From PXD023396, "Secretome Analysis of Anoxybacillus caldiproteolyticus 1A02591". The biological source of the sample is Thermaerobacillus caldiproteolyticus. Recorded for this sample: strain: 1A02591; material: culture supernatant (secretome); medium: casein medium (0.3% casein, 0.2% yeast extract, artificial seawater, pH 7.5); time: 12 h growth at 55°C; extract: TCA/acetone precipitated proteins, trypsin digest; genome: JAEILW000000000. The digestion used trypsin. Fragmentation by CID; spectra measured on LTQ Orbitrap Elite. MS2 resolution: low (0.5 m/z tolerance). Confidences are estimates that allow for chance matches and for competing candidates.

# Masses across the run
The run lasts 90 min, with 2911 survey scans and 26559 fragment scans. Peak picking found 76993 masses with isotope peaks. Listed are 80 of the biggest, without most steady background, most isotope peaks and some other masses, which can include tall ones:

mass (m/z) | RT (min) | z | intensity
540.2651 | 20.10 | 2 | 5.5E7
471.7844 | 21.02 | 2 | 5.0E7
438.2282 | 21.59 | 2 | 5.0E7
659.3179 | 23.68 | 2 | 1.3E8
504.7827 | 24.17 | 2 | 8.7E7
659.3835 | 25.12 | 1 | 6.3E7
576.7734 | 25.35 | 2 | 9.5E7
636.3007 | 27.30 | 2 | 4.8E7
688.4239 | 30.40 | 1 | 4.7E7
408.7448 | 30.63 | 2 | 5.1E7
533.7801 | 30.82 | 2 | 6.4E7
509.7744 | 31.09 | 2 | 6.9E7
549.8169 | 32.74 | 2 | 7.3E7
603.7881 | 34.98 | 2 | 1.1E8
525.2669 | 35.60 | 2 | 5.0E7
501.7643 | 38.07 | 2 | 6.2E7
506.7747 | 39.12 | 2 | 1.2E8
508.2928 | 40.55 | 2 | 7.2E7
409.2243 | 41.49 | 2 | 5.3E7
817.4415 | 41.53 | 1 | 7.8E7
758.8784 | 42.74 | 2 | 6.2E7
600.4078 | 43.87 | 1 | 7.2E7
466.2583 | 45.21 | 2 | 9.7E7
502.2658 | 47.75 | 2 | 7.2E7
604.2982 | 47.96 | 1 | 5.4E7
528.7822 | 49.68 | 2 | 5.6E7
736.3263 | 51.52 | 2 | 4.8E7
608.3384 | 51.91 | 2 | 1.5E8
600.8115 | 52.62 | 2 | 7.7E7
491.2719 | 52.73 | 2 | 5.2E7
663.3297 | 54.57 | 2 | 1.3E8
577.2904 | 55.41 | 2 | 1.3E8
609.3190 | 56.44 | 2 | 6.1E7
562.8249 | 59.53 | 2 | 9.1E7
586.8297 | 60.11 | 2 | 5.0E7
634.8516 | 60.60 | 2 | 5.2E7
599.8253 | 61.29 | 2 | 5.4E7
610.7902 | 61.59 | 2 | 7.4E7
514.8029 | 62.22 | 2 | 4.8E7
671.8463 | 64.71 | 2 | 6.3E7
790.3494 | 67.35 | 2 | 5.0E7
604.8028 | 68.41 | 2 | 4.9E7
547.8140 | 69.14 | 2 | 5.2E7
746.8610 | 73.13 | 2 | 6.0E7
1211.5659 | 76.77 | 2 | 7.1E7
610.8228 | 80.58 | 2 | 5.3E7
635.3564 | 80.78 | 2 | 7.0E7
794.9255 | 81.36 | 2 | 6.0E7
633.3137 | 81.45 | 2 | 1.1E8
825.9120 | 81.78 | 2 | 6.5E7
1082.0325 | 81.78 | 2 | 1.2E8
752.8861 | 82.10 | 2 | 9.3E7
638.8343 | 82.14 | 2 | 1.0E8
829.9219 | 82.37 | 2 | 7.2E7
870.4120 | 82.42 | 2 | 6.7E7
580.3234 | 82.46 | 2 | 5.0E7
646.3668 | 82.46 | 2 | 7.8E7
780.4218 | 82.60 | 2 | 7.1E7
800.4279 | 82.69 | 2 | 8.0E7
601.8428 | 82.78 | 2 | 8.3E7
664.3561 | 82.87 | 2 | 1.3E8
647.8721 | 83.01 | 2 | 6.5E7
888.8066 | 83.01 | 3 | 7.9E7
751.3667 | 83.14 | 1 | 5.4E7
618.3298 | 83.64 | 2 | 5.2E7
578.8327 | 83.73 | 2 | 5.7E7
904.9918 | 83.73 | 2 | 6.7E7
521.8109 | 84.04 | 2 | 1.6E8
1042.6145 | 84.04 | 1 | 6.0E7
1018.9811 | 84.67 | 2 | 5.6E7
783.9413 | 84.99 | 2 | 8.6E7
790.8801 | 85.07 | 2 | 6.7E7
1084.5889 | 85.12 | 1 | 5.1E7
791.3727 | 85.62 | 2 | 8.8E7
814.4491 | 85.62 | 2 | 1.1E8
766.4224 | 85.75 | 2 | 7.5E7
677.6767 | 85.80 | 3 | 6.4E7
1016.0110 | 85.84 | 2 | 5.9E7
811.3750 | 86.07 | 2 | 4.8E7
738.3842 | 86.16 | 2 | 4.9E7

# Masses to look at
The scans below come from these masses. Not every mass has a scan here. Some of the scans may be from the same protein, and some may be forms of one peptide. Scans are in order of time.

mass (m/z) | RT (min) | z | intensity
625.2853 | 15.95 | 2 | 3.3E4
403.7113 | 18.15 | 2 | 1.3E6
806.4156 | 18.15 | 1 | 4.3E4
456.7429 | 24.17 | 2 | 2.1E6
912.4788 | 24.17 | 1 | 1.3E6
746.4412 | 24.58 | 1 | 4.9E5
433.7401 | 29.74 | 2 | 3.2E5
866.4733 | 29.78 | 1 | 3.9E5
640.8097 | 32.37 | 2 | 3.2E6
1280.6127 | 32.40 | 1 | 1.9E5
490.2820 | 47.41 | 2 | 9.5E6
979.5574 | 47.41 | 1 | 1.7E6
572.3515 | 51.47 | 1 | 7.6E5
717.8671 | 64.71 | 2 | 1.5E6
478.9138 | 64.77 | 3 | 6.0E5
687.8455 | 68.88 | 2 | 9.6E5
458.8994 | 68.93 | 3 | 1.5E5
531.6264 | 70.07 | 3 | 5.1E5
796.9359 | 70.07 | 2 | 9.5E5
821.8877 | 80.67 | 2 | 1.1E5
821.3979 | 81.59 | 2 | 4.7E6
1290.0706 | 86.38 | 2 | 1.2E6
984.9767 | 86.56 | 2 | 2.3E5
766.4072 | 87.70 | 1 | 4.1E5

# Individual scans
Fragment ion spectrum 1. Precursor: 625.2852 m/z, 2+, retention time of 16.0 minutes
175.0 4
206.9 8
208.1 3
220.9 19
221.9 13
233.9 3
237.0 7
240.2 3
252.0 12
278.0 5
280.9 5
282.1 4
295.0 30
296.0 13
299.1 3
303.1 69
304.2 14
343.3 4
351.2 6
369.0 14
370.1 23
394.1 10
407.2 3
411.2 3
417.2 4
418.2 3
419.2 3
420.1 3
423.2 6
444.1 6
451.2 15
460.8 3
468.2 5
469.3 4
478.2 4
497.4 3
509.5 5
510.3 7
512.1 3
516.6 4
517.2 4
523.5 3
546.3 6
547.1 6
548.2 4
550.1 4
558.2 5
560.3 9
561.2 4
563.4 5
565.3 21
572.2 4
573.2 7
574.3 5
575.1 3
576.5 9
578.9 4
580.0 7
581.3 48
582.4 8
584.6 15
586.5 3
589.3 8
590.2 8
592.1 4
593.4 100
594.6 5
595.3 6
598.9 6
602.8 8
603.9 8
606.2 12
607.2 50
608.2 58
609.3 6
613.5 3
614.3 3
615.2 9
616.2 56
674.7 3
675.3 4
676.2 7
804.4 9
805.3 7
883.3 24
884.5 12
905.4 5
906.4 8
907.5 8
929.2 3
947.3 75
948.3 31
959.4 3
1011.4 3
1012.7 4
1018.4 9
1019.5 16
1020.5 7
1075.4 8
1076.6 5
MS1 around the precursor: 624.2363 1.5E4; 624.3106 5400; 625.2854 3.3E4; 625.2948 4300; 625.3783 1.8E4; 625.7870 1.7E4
What it could be:
1) YYSM(ox)DRDKR: 0.95
Protein: 2,3-bisphosphoglycerate-independent phosphoglycerate mutase (gpmI, A0A7W0C0R1, Thermaerobacillus caldiproteolyticus)
Assigned peaks:
y1 +R	175.0
y2 +K	303.1
b5	676.2
b7 +RD	947.3
b8 +K	1075.4
y7-H2O	905.4
y7-NH3	906.4
a2	299.1
parent-H2O^2	616.2
b7 13C	948.3

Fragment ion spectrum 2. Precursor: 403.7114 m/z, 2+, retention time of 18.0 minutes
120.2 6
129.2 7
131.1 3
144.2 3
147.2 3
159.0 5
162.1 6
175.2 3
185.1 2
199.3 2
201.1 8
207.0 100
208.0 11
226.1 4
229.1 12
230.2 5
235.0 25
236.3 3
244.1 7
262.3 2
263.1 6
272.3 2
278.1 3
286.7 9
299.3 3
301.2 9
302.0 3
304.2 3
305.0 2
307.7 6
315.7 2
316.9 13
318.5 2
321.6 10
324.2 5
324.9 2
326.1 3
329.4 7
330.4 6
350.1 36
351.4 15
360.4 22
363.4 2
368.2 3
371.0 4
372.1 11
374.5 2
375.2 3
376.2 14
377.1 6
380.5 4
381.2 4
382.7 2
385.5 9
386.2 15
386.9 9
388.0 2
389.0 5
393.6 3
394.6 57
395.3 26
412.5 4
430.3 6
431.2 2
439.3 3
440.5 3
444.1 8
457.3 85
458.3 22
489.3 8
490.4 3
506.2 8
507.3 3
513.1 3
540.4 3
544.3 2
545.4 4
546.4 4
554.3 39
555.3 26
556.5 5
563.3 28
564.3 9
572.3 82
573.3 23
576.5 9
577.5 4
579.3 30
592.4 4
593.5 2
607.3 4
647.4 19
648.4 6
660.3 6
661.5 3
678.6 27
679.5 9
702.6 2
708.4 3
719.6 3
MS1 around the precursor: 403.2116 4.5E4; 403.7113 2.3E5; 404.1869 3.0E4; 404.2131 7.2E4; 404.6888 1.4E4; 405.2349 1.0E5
What it could be:
1) SFDRGPK: 0.99
Protein: 2,3-bisphosphoglycerate-independent phosphoglycerate mutase (gpmI, A0A7W0C0R1, Thermaerobacillus caldiproteolyticus)
Assigned peaks:
y1 +K	147.2
y2 +P	244.1
y3 +G	301.2
y4 +R	457.3
y4^2	229.1
y5 +D	572.3
y5^2	286.7
y6^2 +F	360.4
b2 +SF	235.0
b3 +D	350.1
b4 +R	506.2
b5 +G	563.3
b6 +P	660.3
y2-H2O	226.1
a2	207.0
parent-H2O^2	394.6
y4 13C	458.3
b4 13C	507.3
b5 13C	564.3
y5 13C	573.3
b6 13C	661.5

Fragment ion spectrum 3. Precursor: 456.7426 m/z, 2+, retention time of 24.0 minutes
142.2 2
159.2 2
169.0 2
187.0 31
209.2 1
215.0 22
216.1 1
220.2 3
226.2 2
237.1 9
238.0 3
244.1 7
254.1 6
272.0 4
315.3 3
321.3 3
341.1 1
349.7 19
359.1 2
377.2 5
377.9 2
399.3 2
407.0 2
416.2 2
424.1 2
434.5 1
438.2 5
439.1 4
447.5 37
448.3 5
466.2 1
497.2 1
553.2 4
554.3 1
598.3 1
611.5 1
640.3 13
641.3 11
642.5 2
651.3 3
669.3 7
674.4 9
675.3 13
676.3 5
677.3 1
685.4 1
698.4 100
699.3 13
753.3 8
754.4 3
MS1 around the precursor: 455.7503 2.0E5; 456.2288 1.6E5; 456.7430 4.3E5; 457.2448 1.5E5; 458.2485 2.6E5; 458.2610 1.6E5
What it could be:
1) DVGPQTAPK: 0.99
Protein: 2,3-bisphosphoglycerate-independent phosphoglycerate mutase (gpmI, A0A7W0C0R1, Thermaerobacillus caldiproteolyticus)
Assigned peaks:
y3 +APK	315.3
y4 +T	416.2
y6 +PQ	641.3
y6^2	321.3
y7 +G	698.4
y7^2	349.7
b2 +DV	215.0
b3 +G	272.0
b6 +PQT	598.3
b7 +A	669.3
b3-H2O	254.1
b7-H2O	651.3
a2	187.0
parent-H2O^2	447.5
y6 13C	642.5
y7 13C	699.3

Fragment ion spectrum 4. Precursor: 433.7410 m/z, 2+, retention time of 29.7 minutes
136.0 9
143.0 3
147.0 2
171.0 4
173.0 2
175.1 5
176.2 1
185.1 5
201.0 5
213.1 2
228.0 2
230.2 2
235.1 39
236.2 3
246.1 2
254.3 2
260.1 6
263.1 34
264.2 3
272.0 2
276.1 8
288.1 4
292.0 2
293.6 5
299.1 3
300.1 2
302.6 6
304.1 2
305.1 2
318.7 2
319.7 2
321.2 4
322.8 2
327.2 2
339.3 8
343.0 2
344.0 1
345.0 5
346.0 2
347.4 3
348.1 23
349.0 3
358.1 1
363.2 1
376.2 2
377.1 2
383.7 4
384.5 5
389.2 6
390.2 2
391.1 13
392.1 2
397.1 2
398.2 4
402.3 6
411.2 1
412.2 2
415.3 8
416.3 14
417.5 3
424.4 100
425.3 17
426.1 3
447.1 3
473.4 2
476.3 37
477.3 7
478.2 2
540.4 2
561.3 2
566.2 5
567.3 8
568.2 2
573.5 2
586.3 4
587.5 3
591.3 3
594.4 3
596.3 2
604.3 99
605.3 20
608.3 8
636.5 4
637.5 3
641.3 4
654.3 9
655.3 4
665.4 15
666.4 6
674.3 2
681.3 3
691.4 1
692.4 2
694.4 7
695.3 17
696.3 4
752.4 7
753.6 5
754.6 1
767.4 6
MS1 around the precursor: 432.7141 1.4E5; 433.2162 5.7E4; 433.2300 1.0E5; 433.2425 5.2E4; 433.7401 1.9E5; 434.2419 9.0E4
What it could be:
1) VYQSLTR: 0.99
Protein: 2,3-bisphosphoglycerate-independent phosphoglycerate mutase (gpmI, A0A7W0C0R1, Thermaerobacillus caldiproteolyticus)
Assigned peaks:
y1 +R	175.1
y2 +T	276.1
y3 +L	389.2
y4 +S	476.3
y5 +Q	604.3
y6 +Y	767.4
b2 +VY	263.1
b3 +Q	391.1
b5 +SL	591.3
y5-H2O	586.3
a2	235.1
parent-H2O^2	424.4
Y immonium	136.0
y3 13C	390.2
b3 13C	392.1
y4 13C	477.3
y5 13C	605.3

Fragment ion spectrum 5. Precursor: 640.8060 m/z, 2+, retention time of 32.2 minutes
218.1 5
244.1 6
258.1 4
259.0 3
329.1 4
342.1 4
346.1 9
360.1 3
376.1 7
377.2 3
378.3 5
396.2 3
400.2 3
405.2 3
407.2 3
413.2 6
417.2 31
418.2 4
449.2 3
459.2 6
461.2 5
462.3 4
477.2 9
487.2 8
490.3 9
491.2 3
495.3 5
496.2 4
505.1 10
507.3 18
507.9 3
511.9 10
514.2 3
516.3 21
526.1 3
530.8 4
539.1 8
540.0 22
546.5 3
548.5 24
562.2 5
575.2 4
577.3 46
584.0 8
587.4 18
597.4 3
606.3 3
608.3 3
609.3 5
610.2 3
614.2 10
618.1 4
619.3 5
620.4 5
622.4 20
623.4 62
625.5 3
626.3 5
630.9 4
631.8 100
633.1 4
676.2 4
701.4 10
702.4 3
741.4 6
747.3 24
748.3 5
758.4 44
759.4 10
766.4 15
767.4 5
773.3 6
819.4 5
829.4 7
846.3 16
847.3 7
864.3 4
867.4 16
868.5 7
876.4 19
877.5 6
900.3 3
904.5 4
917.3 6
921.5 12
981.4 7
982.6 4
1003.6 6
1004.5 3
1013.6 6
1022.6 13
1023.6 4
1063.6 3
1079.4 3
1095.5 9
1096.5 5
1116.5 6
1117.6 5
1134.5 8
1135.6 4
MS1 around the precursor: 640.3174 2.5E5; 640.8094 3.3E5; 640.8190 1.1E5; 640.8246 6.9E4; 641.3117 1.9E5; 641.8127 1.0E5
What it could be:
1) EETYGNAVAQAK: 0.90
Protein: 2,3-bisphosphoglycerate-independent phosphoglycerate mutase (gpmI, A0A7W0C0R1, Thermaerobacillus caldiproteolyticus)
Assigned peaks:
y2 +AK	218.1
y3 +Q	346.1
y4 +A	417.2
y5 +V	516.3
y6 +A	587.4
y7 +N	701.4
y8 +G	758.4
y9 +Y	921.5
y10 +T	1022.6
y10^2	511.9
b3 +EET	360.1
b8	864.3
b10 +AQ	1063.6
y4-NH3	400.2
y8-NH3	741.4
y9-NH3	904.5
b3-H2O	342.1
b4-H2O	505.1
b5-H2O	562.2
b6-H2O	676.2
b7-H2O	747.3
b8-H2O	846.3
b9-H2O	917.3
b11-H2O	1116.5
a4	495.3
parent-H2O^2	631.8
y4 13C	418.2
y7 13C	702.4
y8 13C	759.4
y10 13C	1023.6
b11-H2O 13C	1117.6

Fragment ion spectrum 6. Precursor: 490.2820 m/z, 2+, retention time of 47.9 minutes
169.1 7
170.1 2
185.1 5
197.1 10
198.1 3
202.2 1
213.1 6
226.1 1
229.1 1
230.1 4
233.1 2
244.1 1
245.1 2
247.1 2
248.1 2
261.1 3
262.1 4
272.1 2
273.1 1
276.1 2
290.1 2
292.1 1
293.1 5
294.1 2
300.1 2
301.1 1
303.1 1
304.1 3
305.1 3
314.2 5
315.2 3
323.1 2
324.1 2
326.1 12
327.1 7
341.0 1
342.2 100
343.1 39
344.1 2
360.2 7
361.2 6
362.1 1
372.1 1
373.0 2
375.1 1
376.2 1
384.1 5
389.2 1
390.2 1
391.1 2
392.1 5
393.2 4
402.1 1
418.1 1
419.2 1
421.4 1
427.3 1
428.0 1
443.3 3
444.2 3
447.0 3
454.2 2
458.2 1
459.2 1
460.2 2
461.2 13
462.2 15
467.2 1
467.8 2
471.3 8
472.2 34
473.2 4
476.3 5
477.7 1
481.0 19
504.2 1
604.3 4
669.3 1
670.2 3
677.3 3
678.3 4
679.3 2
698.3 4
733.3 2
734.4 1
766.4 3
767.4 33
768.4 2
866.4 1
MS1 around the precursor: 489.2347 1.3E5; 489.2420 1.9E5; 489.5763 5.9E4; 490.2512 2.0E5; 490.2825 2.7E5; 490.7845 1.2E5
What it could be:
1) IVYQSLTR: 0.90
Protein: 2,3-bisphosphoglycerate-independent phosphoglycerate mutase (gpmI, A0A7W0C0R1, Thermaerobacillus caldiproteolyticus)
Assigned peaks:
y5	604.3
y6 +Y	767.4
b2 +IV	213.1
a2	185.1
parent-H2O^2	481.0
y6 13C	768.4

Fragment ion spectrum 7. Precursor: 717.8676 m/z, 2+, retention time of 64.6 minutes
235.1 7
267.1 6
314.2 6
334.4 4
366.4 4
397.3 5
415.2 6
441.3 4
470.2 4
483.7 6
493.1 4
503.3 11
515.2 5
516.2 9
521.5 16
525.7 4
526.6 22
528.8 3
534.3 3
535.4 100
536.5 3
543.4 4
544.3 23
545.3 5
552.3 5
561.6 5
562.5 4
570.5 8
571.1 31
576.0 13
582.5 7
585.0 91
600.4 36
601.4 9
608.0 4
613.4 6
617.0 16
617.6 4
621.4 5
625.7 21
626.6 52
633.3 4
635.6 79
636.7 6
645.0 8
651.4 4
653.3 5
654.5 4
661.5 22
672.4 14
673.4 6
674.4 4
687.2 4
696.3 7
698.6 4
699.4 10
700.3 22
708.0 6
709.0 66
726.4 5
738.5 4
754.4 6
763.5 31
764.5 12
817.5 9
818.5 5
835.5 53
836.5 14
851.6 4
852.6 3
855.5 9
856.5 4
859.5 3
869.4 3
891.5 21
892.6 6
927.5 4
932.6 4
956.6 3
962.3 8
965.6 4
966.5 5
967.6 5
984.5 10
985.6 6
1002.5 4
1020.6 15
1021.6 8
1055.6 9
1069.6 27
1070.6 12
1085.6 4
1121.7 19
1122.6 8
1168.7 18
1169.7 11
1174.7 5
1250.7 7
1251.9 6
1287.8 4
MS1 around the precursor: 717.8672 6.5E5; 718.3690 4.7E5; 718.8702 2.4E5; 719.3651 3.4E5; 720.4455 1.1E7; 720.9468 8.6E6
What it could be:
1) IAETEKYPHVTF: 0.99
Protein: 2,3-bisphosphoglycerate-independent phosphoglycerate mutase (gpmI, A0A7W0C0R1, Thermaerobacillus caldiproteolyticus)
Assigned peaks:
y3 +VTF	366.4
y4 +H	503.3
y5 +P	600.4
y6 +Y	763.5
y7 +K	891.5
y8 +E	1020.6
y9 +T	1121.7
y10 +E	1250.7
y11^2 +A	661.5
b3 +IAE	314.2
b4 +T	415.2
b5 +E	544.3
b6 +K	672.4
b7 +Y	835.5
b8 +P	932.6
b9 +H	1069.6
b9^2	535.4
b10 +V	1168.7
b10^2	585.0
b11^2 +T	635.6
y8-H2O	1002.5
y10-H2O^2	617.0
b4-H2O	397.3
b7-H2O	817.5
parent-H2O^2	709.0
b5 13C	545.3
y5 13C	601.4
b6 13C	673.4
y6 13C	764.5
b7 13C	836.5
y7 13C	892.6
y8 13C	1021.6
b9 13C	1070.6
y9 13C	1122.6
b10 13C	1169.7
y10 13C	1251.9

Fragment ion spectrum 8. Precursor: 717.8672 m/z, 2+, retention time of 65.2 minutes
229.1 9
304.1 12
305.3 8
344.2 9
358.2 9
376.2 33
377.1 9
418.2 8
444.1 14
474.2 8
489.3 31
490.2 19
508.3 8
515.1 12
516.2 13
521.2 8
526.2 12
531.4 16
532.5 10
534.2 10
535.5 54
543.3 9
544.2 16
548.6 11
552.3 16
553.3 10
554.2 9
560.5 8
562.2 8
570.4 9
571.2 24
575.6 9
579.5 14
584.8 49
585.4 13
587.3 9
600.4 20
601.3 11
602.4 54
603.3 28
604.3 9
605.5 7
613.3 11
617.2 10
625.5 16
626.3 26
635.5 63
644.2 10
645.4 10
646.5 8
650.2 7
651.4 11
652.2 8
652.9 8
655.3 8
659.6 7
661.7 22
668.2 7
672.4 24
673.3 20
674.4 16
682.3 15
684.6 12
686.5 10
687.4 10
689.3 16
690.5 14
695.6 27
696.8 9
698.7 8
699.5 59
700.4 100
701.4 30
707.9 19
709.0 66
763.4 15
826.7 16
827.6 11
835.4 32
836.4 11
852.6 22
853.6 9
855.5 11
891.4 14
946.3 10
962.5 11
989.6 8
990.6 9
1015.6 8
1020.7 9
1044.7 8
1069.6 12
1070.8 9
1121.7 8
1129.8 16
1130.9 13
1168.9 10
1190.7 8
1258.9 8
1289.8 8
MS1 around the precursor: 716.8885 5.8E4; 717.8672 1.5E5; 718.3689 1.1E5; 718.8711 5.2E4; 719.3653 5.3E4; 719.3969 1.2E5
The same precursor as scan 7. The peaks in common include that scan's b9^2, b10^2, b11^2, y5, y6, y7, y8 and y9.
What it could be:
1) IAETEKYPHVTF: 0.99
Protein: 2,3-bisphosphoglycerate-independent phosphoglycerate mutase (gpmI, A0A7W0C0R1, Thermaerobacillus caldiproteolyticus)
Assigned peaks:
y5	600.4
y6 +Y	763.4
y7 +K	891.4
y8 +E	1020.7
y9 +T	1121.7
b5	544.2
b6 +K	672.4
b7 +Y	835.4
b9 +PH	1069.6
b9^2	535.5
b10^2 +V	584.8
b11^2 +T	635.5
b5-H2O	526.2
b6-NH3	655.3
a5	516.2
parent-H2O^2	709.0
y5 13C	601.3
b7 13C	836.4

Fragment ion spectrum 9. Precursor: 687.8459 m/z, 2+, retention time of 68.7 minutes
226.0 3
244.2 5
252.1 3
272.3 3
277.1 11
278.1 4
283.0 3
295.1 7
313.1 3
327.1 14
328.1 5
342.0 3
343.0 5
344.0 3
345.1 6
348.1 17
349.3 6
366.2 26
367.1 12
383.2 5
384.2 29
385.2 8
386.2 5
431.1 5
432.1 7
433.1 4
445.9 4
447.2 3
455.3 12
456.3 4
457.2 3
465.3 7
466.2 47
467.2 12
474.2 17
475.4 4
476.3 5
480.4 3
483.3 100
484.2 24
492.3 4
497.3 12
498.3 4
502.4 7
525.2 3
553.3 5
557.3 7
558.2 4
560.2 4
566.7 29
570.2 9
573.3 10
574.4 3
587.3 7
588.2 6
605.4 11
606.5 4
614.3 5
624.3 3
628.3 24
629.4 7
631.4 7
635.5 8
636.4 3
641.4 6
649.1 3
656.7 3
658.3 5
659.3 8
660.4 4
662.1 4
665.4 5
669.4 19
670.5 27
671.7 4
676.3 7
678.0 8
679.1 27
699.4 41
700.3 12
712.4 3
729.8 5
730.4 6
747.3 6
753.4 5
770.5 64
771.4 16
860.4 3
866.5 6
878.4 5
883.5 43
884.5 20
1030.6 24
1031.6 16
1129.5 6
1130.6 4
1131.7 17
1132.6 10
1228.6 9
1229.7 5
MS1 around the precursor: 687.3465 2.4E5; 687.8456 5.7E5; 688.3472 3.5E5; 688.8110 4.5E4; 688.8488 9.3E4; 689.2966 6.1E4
What it could be:
1) NETFLAAMNHVK: 0.99
Protein: 2,3-bisphosphoglycerate-independent phosphoglycerate mutase (gpmI, A0A7W0C0R1, Thermaerobacillus caldiproteolyticus)
Assigned peaks:
y3 +HVK	383.2
y4 +N	497.3
y5 +M	628.3
y6 +A	699.4
y7 +A	770.5
y8 +L	883.5
y9 +F	1030.6
y10 +T	1131.7
y10^2	566.7
b2 +NE	244.2
b4 +TF	492.3
b5 +L	605.4
b6 +A	676.3
b7 +A	747.3
b8 +M	878.4
b10 +NH	1129.5
b11 +V	1228.6
y3-NH3	366.2
y4-NH3	480.4
y7-NH3	753.4
y8-NH3	866.5
b3-H2O	327.1
b4-H2O	474.2
b5-H2O	587.3
b6-H2O	658.3
b6-NH3	659.3
b7-NH3	730.4
b8-H2O	860.4
parent-H2O^2	679.1
b4-H2O 13C	475.4
y4 13C	498.3
b5 13C	606.5
y5 13C	629.4
b6-NH3 13C	660.4
y6 13C	700.3
y7 13C	771.4
y8 13C	884.5
y9 13C	1031.6
b10 13C	1130.6
y10 13C	1132.6
b11 13C	1229.7

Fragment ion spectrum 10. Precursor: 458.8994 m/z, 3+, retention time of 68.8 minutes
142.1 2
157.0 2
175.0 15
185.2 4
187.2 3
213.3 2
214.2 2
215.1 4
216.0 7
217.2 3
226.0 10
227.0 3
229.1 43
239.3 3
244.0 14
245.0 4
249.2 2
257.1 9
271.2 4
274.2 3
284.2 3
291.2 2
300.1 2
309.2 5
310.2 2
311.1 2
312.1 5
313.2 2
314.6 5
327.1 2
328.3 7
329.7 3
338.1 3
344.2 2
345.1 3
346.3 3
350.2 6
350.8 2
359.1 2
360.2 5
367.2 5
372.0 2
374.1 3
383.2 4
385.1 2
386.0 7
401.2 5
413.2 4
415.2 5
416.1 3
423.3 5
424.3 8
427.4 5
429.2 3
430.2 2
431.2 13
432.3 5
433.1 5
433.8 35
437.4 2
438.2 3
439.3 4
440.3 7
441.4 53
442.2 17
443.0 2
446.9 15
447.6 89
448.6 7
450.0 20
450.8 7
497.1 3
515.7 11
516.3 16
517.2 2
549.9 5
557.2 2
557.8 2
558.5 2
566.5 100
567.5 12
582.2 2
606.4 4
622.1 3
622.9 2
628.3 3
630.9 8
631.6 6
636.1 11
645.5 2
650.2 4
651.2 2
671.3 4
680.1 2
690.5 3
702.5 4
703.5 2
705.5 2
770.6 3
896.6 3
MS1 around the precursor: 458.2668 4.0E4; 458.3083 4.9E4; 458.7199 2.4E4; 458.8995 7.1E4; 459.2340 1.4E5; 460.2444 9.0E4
The same neutral mass as scan 9, in a different charge state and at about the same time. The peaks in common include that scan's b2, y3, y5 and y10^2.
What it could be:
1) NETFLAAMNHVK: 0.99
Protein: 2,3-bisphosphoglycerate-independent phosphoglycerate mutase (gpmI, A0A7W0C0R1, Thermaerobacillus caldiproteolyticus)
Assigned peaks:
y3 +HVK	383.2
y5 +MN	628.3
y9^2	515.7
y10^2 +T	566.5
b2 +NE	244.0
b3 +T	345.1
y2-NH3	229.1
b2-H2O	226.0
b8-H2O^2 or b8-NH3^2	431.2

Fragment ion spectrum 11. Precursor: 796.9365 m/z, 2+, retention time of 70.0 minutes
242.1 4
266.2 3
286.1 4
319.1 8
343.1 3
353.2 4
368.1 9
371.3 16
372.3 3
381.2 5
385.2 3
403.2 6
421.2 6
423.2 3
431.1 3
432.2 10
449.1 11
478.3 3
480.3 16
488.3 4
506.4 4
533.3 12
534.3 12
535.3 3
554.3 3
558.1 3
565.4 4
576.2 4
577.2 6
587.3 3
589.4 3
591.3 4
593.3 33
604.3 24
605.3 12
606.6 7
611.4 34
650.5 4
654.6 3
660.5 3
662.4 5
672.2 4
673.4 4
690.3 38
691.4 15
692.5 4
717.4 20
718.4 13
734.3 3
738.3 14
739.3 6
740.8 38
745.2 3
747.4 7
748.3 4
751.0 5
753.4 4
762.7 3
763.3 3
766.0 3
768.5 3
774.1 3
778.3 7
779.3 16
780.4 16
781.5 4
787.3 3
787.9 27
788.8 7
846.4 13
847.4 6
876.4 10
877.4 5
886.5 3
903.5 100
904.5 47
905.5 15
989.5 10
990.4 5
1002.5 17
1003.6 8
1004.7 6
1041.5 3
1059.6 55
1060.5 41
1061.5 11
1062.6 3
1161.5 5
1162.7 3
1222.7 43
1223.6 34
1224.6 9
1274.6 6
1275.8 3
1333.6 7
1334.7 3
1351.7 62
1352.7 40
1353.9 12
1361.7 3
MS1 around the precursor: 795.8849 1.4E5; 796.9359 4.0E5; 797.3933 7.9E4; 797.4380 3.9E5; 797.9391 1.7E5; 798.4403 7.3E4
What it could be:
1) IKEYGVGEIATLSGR: 0.99
Protein: 2,3-bisphosphoglycerate-independent phosphoglycerate mutase (gpmI, A0A7W0C0R1, Thermaerobacillus caldiproteolyticus)
Assigned peaks:
y3 +SGR	319.1
y4 +L	432.2
y5 +T	533.3
y6 +A	604.3
y7 +I	717.4
y8 +E	846.4
y9 +G	903.5
y10 +V	1002.5
y11 +G	1059.6
y12 +Y	1222.7
y13 +E	1351.7
y14^2 +K	740.8
b2 +IK	242.1
b3 +E	371.3
b4 +Y	534.3
b5 +G	591.3
b6 +V	690.3
b7 +G	747.4
b8 +E	876.4
b9 +I	989.5
b11 +AT	1161.5
b12 +L	1274.6
b13 +S	1361.7
y6-NH3	587.3
y9-NH3	886.5
y11-H2O	1041.5
y13-H2O	1333.6
b3-H2O	353.2
b6-NH3	673.4
a4	506.4
a6	662.4
parent-H2O^2	787.9
b3 13C	372.3
b4 13C	535.3
y6 13C	605.3
b6 13C	691.4
b7 13C	748.3
y8 13C	847.4
b8 13C	877.4
y9 13C	904.5
b9 13C	990.4
y10 13C	1003.6
b11 13C	1162.7
y12 13C	1223.6
y13 13C	1352.7

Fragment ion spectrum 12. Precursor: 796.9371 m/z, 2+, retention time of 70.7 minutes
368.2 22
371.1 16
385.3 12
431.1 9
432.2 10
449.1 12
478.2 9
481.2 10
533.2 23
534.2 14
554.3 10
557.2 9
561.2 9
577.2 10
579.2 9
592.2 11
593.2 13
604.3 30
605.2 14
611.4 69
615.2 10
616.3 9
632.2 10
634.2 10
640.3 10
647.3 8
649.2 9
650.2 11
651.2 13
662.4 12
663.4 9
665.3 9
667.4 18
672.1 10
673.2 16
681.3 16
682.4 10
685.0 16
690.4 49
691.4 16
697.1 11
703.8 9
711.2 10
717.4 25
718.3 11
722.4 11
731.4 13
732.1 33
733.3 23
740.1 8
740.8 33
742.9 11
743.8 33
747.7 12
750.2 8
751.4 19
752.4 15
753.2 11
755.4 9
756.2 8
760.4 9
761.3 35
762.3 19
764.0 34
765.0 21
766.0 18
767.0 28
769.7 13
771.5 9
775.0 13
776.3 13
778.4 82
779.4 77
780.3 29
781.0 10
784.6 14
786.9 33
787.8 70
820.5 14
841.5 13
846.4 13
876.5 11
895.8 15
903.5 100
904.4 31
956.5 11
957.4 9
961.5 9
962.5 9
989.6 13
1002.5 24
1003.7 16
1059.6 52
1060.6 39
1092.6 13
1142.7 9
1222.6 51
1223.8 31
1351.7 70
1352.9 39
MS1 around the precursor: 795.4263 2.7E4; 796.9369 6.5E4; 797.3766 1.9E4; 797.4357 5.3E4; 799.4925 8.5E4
Same precursor as scan 11. Recurring here: that scan's y7, y8, y9, y10, y11, y12, y13 and y14^2.
What it could be:
1) IKEYGVGEIATLSGR: 0.99
Protein: 2,3-bisphosphoglycerate-independent phosphoglycerate mutase (gpmI, A0A7W0C0R1, Thermaerobacillus caldiproteolyticus)
Assigned peaks:
y4	432.2
y5 +T	533.2
y6 +A	604.3
y7 +I	717.4
y8 +E	846.4
y9 +G	903.5
y10 +V	1002.5
y11 +G	1059.6
y12 +Y	1222.6
y13 +E	1351.7
y14^2 +K	740.8
b3 +IKE	371.1
b6 +YGV	690.4
b8 +GE	876.5
b9 +I	989.6
a6	662.4
parent-H2O^2	787.8
y6 13C	605.2
b6 13C	691.4
y7 13C	718.3
y9 13C	904.4
y10 13C	1003.7
y12 13C	1223.8

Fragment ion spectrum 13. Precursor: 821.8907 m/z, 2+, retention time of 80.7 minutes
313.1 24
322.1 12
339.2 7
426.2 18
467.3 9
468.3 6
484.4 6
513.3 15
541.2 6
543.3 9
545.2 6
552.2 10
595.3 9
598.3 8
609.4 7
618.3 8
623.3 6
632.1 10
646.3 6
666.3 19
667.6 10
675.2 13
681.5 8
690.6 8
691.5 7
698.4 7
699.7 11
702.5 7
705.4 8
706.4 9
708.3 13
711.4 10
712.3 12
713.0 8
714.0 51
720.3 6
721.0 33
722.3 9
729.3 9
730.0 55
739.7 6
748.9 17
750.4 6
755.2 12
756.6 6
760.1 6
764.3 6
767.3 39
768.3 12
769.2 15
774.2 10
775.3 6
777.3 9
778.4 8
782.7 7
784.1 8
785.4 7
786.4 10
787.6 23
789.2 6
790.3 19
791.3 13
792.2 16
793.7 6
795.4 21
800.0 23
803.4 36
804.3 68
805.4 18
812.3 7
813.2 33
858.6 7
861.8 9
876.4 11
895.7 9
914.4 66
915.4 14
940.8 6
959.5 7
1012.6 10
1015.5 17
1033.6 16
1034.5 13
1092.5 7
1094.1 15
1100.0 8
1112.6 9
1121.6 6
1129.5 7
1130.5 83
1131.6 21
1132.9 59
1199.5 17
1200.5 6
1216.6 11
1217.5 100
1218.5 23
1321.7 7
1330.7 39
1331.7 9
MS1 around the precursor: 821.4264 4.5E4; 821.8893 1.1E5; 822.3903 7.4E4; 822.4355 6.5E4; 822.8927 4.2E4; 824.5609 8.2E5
What it could be:
1) AIQISN(deam)TFTNDDFR: 0.99
Protein: 2,3-bisphosphoglycerate-independent phosphoglycerate mutase (gpmI, A0A7W0C0R1, Thermaerobacillus caldiproteolyticus)
Assigned peaks:
y2 +FR	322.1
y4 +DD	552.2
y5 +N	666.3
y6 +T	767.3
y7 +F	914.4
y8 +T	1015.5
y9 +N(deam)	1130.5
y10 +S	1217.5
y10^2	609.4
y11 +I	1330.7
y12^2 +Q	730.0
y13^2 +I	786.4
b3 +AIQ	313.1
b4 +I	426.2
b5 +S	513.3
b8 +N(deam)TF	876.4
b12	1321.7
y6-NH3	750.4
y10-H2O	1199.5
y12-H2O^2	721.0
b7-H2O	711.4
b7-NH3	712.3
b8-H2O	858.6
b9-H2O	959.5
parent-H2O^2	813.2
y6 13C	768.3
y7 13C	915.4
y9 13C	1131.6
y10 13C	1218.5
y11 13C	1331.7

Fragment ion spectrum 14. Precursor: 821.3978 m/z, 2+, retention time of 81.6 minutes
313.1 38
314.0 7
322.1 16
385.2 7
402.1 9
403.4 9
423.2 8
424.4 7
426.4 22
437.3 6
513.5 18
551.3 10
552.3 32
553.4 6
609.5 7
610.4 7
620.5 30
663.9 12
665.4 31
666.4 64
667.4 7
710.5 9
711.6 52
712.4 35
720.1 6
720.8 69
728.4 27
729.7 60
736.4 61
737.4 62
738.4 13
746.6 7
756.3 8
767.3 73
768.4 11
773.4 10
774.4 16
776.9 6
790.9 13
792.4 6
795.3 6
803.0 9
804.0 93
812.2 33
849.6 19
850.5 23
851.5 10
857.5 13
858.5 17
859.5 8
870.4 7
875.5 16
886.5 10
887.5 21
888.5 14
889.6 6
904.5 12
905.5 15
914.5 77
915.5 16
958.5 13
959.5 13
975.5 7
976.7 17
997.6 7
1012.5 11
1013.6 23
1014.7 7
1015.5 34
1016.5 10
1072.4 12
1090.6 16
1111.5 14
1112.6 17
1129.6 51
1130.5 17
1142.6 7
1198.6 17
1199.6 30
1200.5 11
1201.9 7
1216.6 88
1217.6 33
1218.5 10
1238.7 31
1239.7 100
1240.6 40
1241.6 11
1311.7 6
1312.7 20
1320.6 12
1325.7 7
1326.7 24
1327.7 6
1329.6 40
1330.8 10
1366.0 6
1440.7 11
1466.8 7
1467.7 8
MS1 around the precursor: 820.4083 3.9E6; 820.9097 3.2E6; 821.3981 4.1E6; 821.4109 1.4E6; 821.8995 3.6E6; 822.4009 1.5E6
Compared with scan 13, the neutral mass is about 0.99 Da lighter. The peaks in common include that scan's b4, y2, y4, y5, y6, y7, y8 and y12^2.
What it could be:
1) AIQISNTFTNDDFR: 0.99
Protein: 2,3-bisphosphoglycerate-independent phosphoglycerate mutase (gpmI, A0A7W0C0R1, Thermaerobacillus caldiproteolyticus)
Assigned peaks:
y2 +FR	322.1
y3 +D	437.3
y4 +D	552.3
y5 +N	666.4
y6 +T	767.3
y7 +F	914.5
y8 +T	1015.5
y9 +N	1129.6
y10 +S	1216.6
y11 +I	1329.6
y11^2	665.4
y12^2 +Q	729.7
b3 +AIQ	313.1
b4 +I	426.4
b7 +SNT	728.4
b8 +F	875.5
b9 +T	976.7
b10 +N	1090.6
b12 +DD	1320.6
b13 +F	1467.7
y8-H2O	997.6
y9-H2O	1111.5
y10-H2O	1198.6
y11-H2O	1311.7
y12-NH3	1440.7
y13-H2O^2	776.9
b6-H2O	609.5
b6-NH3	610.4
b7-H2O	710.5
b8-H2O	857.5
b8-NH3	858.5
b9-H2O	958.5
b9-NH3	959.5
parent-H2O^2	812.2
y4 13C	553.4
y5 13C	667.4
y6 13C	768.4
b8-NH3 13C	859.5
y7 13C	915.5
y8 13C	1016.5
y9 13C	1130.5
y10 13C	1217.6
y11 13C	1330.8

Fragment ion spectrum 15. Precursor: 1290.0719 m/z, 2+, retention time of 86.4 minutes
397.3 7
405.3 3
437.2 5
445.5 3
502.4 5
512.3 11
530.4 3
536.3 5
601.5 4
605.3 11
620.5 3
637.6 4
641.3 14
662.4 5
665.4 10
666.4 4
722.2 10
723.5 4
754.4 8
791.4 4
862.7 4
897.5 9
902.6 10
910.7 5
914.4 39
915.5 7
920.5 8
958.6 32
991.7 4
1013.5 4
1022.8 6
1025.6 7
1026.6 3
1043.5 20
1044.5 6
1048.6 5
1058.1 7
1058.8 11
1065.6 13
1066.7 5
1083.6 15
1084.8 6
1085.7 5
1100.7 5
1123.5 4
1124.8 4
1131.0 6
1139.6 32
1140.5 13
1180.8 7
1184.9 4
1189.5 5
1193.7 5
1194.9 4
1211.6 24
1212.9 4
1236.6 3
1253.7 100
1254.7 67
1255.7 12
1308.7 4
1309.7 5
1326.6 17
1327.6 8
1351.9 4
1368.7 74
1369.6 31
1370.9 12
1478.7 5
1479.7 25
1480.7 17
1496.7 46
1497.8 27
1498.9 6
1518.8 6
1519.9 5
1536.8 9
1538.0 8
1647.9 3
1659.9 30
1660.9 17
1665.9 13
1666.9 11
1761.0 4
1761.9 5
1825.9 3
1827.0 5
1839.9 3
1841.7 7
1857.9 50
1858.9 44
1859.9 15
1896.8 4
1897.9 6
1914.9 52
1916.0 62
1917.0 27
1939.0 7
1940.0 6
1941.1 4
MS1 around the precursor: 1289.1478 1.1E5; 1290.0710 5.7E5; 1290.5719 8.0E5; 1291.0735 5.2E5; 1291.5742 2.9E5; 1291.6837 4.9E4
What it could be:
1) AMVYAEGPTYQDPLEC(cam)IEDSYK: 0.99
Protein: 2,3-bisphosphoglycerate-independent phosphoglycerate mutase (gpmI, A0A7W0C0R1, Thermaerobacillus caldiproteolyticus)
Assigned peaks:
y3 +SYK	397.3
y4 +D	512.3
y5 +E	641.3
y6 +I	754.4
y7 +C(cam)	914.4
y8 +E	1043.5
y10 +PL	1253.7
y11 +D	1368.7
y12 +Q	1496.7
y13 +Y	1659.9
y14 +T	1761.0
y15 +P	1857.9
y16 +G	1914.9
y18^2 +AE	1058.1
y19^2 +Y	1139.6
b5	536.3
b6 +E	665.4
b9 +GPT	920.5
b10 +Y	1083.6
b11 +Q	1211.6
b12 +D	1326.6
b14 +PL	1536.8
b15 +E	1665.9
b16 +C(cam)	1825.9
b17 +I	1939.0
y7-NH3	897.5
y8-H2O	1025.6
y10-NH3	1236.6
y12-H2O	1478.7
y12-NH3	1479.7
y15-H2O	1839.9
y16-NH3	1897.9
b9-H2O	902.6
b10-H2O	1065.6
b11-H2O	1193.7
b12-H2O	1308.7
b12-NH3	1309.7
b14-H2O	1518.8
b15-H2O	1647.9
b6 13C	666.4
y7 13C	915.5
y8 13C	1044.5
b10-H2O 13C	1066.7
b10 13C	1084.8
b11-H2O 13C	1194.9
y10 13C	1254.7
b12 13C	1327.6
y11 13C	1369.6
y12-NH3 13C	1480.7
y12 13C	1497.8
b14 13C	1538.0
y13 13C	1660.9
b15 13C	1666.9
y14 13C	1761.9
y15 13C	1858.9
y16 13C	1916.0
b17 13C	1940.0

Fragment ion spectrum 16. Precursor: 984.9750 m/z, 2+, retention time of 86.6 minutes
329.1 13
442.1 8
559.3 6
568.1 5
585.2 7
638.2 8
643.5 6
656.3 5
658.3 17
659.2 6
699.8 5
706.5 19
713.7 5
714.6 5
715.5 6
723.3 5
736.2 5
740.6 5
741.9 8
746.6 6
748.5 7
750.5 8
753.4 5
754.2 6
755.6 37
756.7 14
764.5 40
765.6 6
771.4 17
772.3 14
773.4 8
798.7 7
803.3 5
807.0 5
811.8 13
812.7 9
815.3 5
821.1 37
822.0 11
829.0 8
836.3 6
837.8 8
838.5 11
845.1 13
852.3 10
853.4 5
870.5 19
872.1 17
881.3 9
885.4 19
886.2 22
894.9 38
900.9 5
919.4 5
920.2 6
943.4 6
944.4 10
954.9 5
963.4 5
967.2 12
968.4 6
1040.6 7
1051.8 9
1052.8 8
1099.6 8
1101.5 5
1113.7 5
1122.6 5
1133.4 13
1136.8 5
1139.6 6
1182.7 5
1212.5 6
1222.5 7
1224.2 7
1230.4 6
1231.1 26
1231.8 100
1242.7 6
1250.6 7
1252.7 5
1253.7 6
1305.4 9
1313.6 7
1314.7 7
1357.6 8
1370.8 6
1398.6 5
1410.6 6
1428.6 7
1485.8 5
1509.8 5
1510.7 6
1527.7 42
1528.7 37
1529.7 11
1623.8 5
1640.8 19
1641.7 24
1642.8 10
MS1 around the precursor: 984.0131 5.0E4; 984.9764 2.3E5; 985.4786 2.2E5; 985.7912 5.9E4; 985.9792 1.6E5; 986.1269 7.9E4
What it could be:
1) EDGSPVATIKDEDAVIFY: 0.99
Protein: 2,3-bisphosphoglycerate-independent phosphoglycerate mutase (gpmI, A0A7W0C0R1, Thermaerobacillus caldiproteolyticus)
Assigned peaks:
y2 +FY	329.1
y3 +I	442.1
y9	1099.6
y10 +I	1212.5
y11 +T	1313.6
b6	585.2
b7 +A	656.3
b9 +TI	870.5
b12 +KDE	1242.7
b13 +D	1357.6
b14 +A	1428.6
b15 +V	1527.7
b15^2	764.5
b16 +I	1640.8
b16^2	821.1
y7-H2O	838.5
b7-H2O	638.2
b9-H2O	852.3
b14-H2O	1410.6
b15-H2O	1509.8
b15-NH3	1510.7
b15-H2O^2	755.6
b16-NH3	1623.8
b9-H2O 13C	853.4
y11 13C	1314.7
b15 13C	1528.7

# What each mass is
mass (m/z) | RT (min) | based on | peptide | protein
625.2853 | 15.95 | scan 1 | YYSM(ox)DRDKR | gpmI
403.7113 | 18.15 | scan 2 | SFDRGPK | gpmI
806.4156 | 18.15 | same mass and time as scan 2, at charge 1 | SFDRGPK | gpmI
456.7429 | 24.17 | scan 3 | DVGPQTAPK | gpmI
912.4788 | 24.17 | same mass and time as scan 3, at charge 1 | DVGPQTAPK | gpmI
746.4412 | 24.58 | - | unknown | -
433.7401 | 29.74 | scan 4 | VYQSLTR | gpmI
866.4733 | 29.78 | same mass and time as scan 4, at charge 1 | VYQSLTR | gpmI
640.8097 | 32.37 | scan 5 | EETYGNAVAQAK | gpmI
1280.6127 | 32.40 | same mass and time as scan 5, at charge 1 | EETYGNAVAQAK | gpmI
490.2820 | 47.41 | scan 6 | IVYQSLTR | gpmI
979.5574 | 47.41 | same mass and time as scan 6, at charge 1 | IVYQSLTR | gpmI
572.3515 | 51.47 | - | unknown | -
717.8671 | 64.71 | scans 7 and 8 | IAETEKYPHVTF | gpmI
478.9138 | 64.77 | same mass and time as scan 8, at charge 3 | IAETEKYPHVTF | gpmI
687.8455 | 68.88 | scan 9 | NETFLAAMNHVK | gpmI
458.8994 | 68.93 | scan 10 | NETFLAAMNHVK | gpmI
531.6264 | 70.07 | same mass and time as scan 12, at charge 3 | IKEYGVGEIATLSGR | gpmI
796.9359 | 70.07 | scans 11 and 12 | IKEYGVGEIATLSGR | gpmI
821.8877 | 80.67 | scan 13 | AIQISN(deam)TFTNDDFR | gpmI
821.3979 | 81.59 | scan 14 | AIQISNTFTNDDFR | gpmI
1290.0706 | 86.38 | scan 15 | AMVYAEGPTYQDPLEC(cam)IEDSYK | gpmI
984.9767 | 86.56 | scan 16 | EDGSPVATIKDEDAVIFY | gpmI
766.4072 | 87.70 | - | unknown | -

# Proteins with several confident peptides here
- Scans 1, 2, 3, 4, 5, 6, 7, 8, 9, 10, 11, 12, 13, 14, 15 and 16: 12 peptides of 2,3-bisphosphoglycerate-independent phosphoglycerate mutase (gpmI, A0A7W0C0R1, Thermaerobacillus caldiproteolyticus). These scans cover residues 18-29, 74-81, 94-105, 154-162, 171-194, 204-225, 241-258, 265-285 and 331-342 of its 511 residues.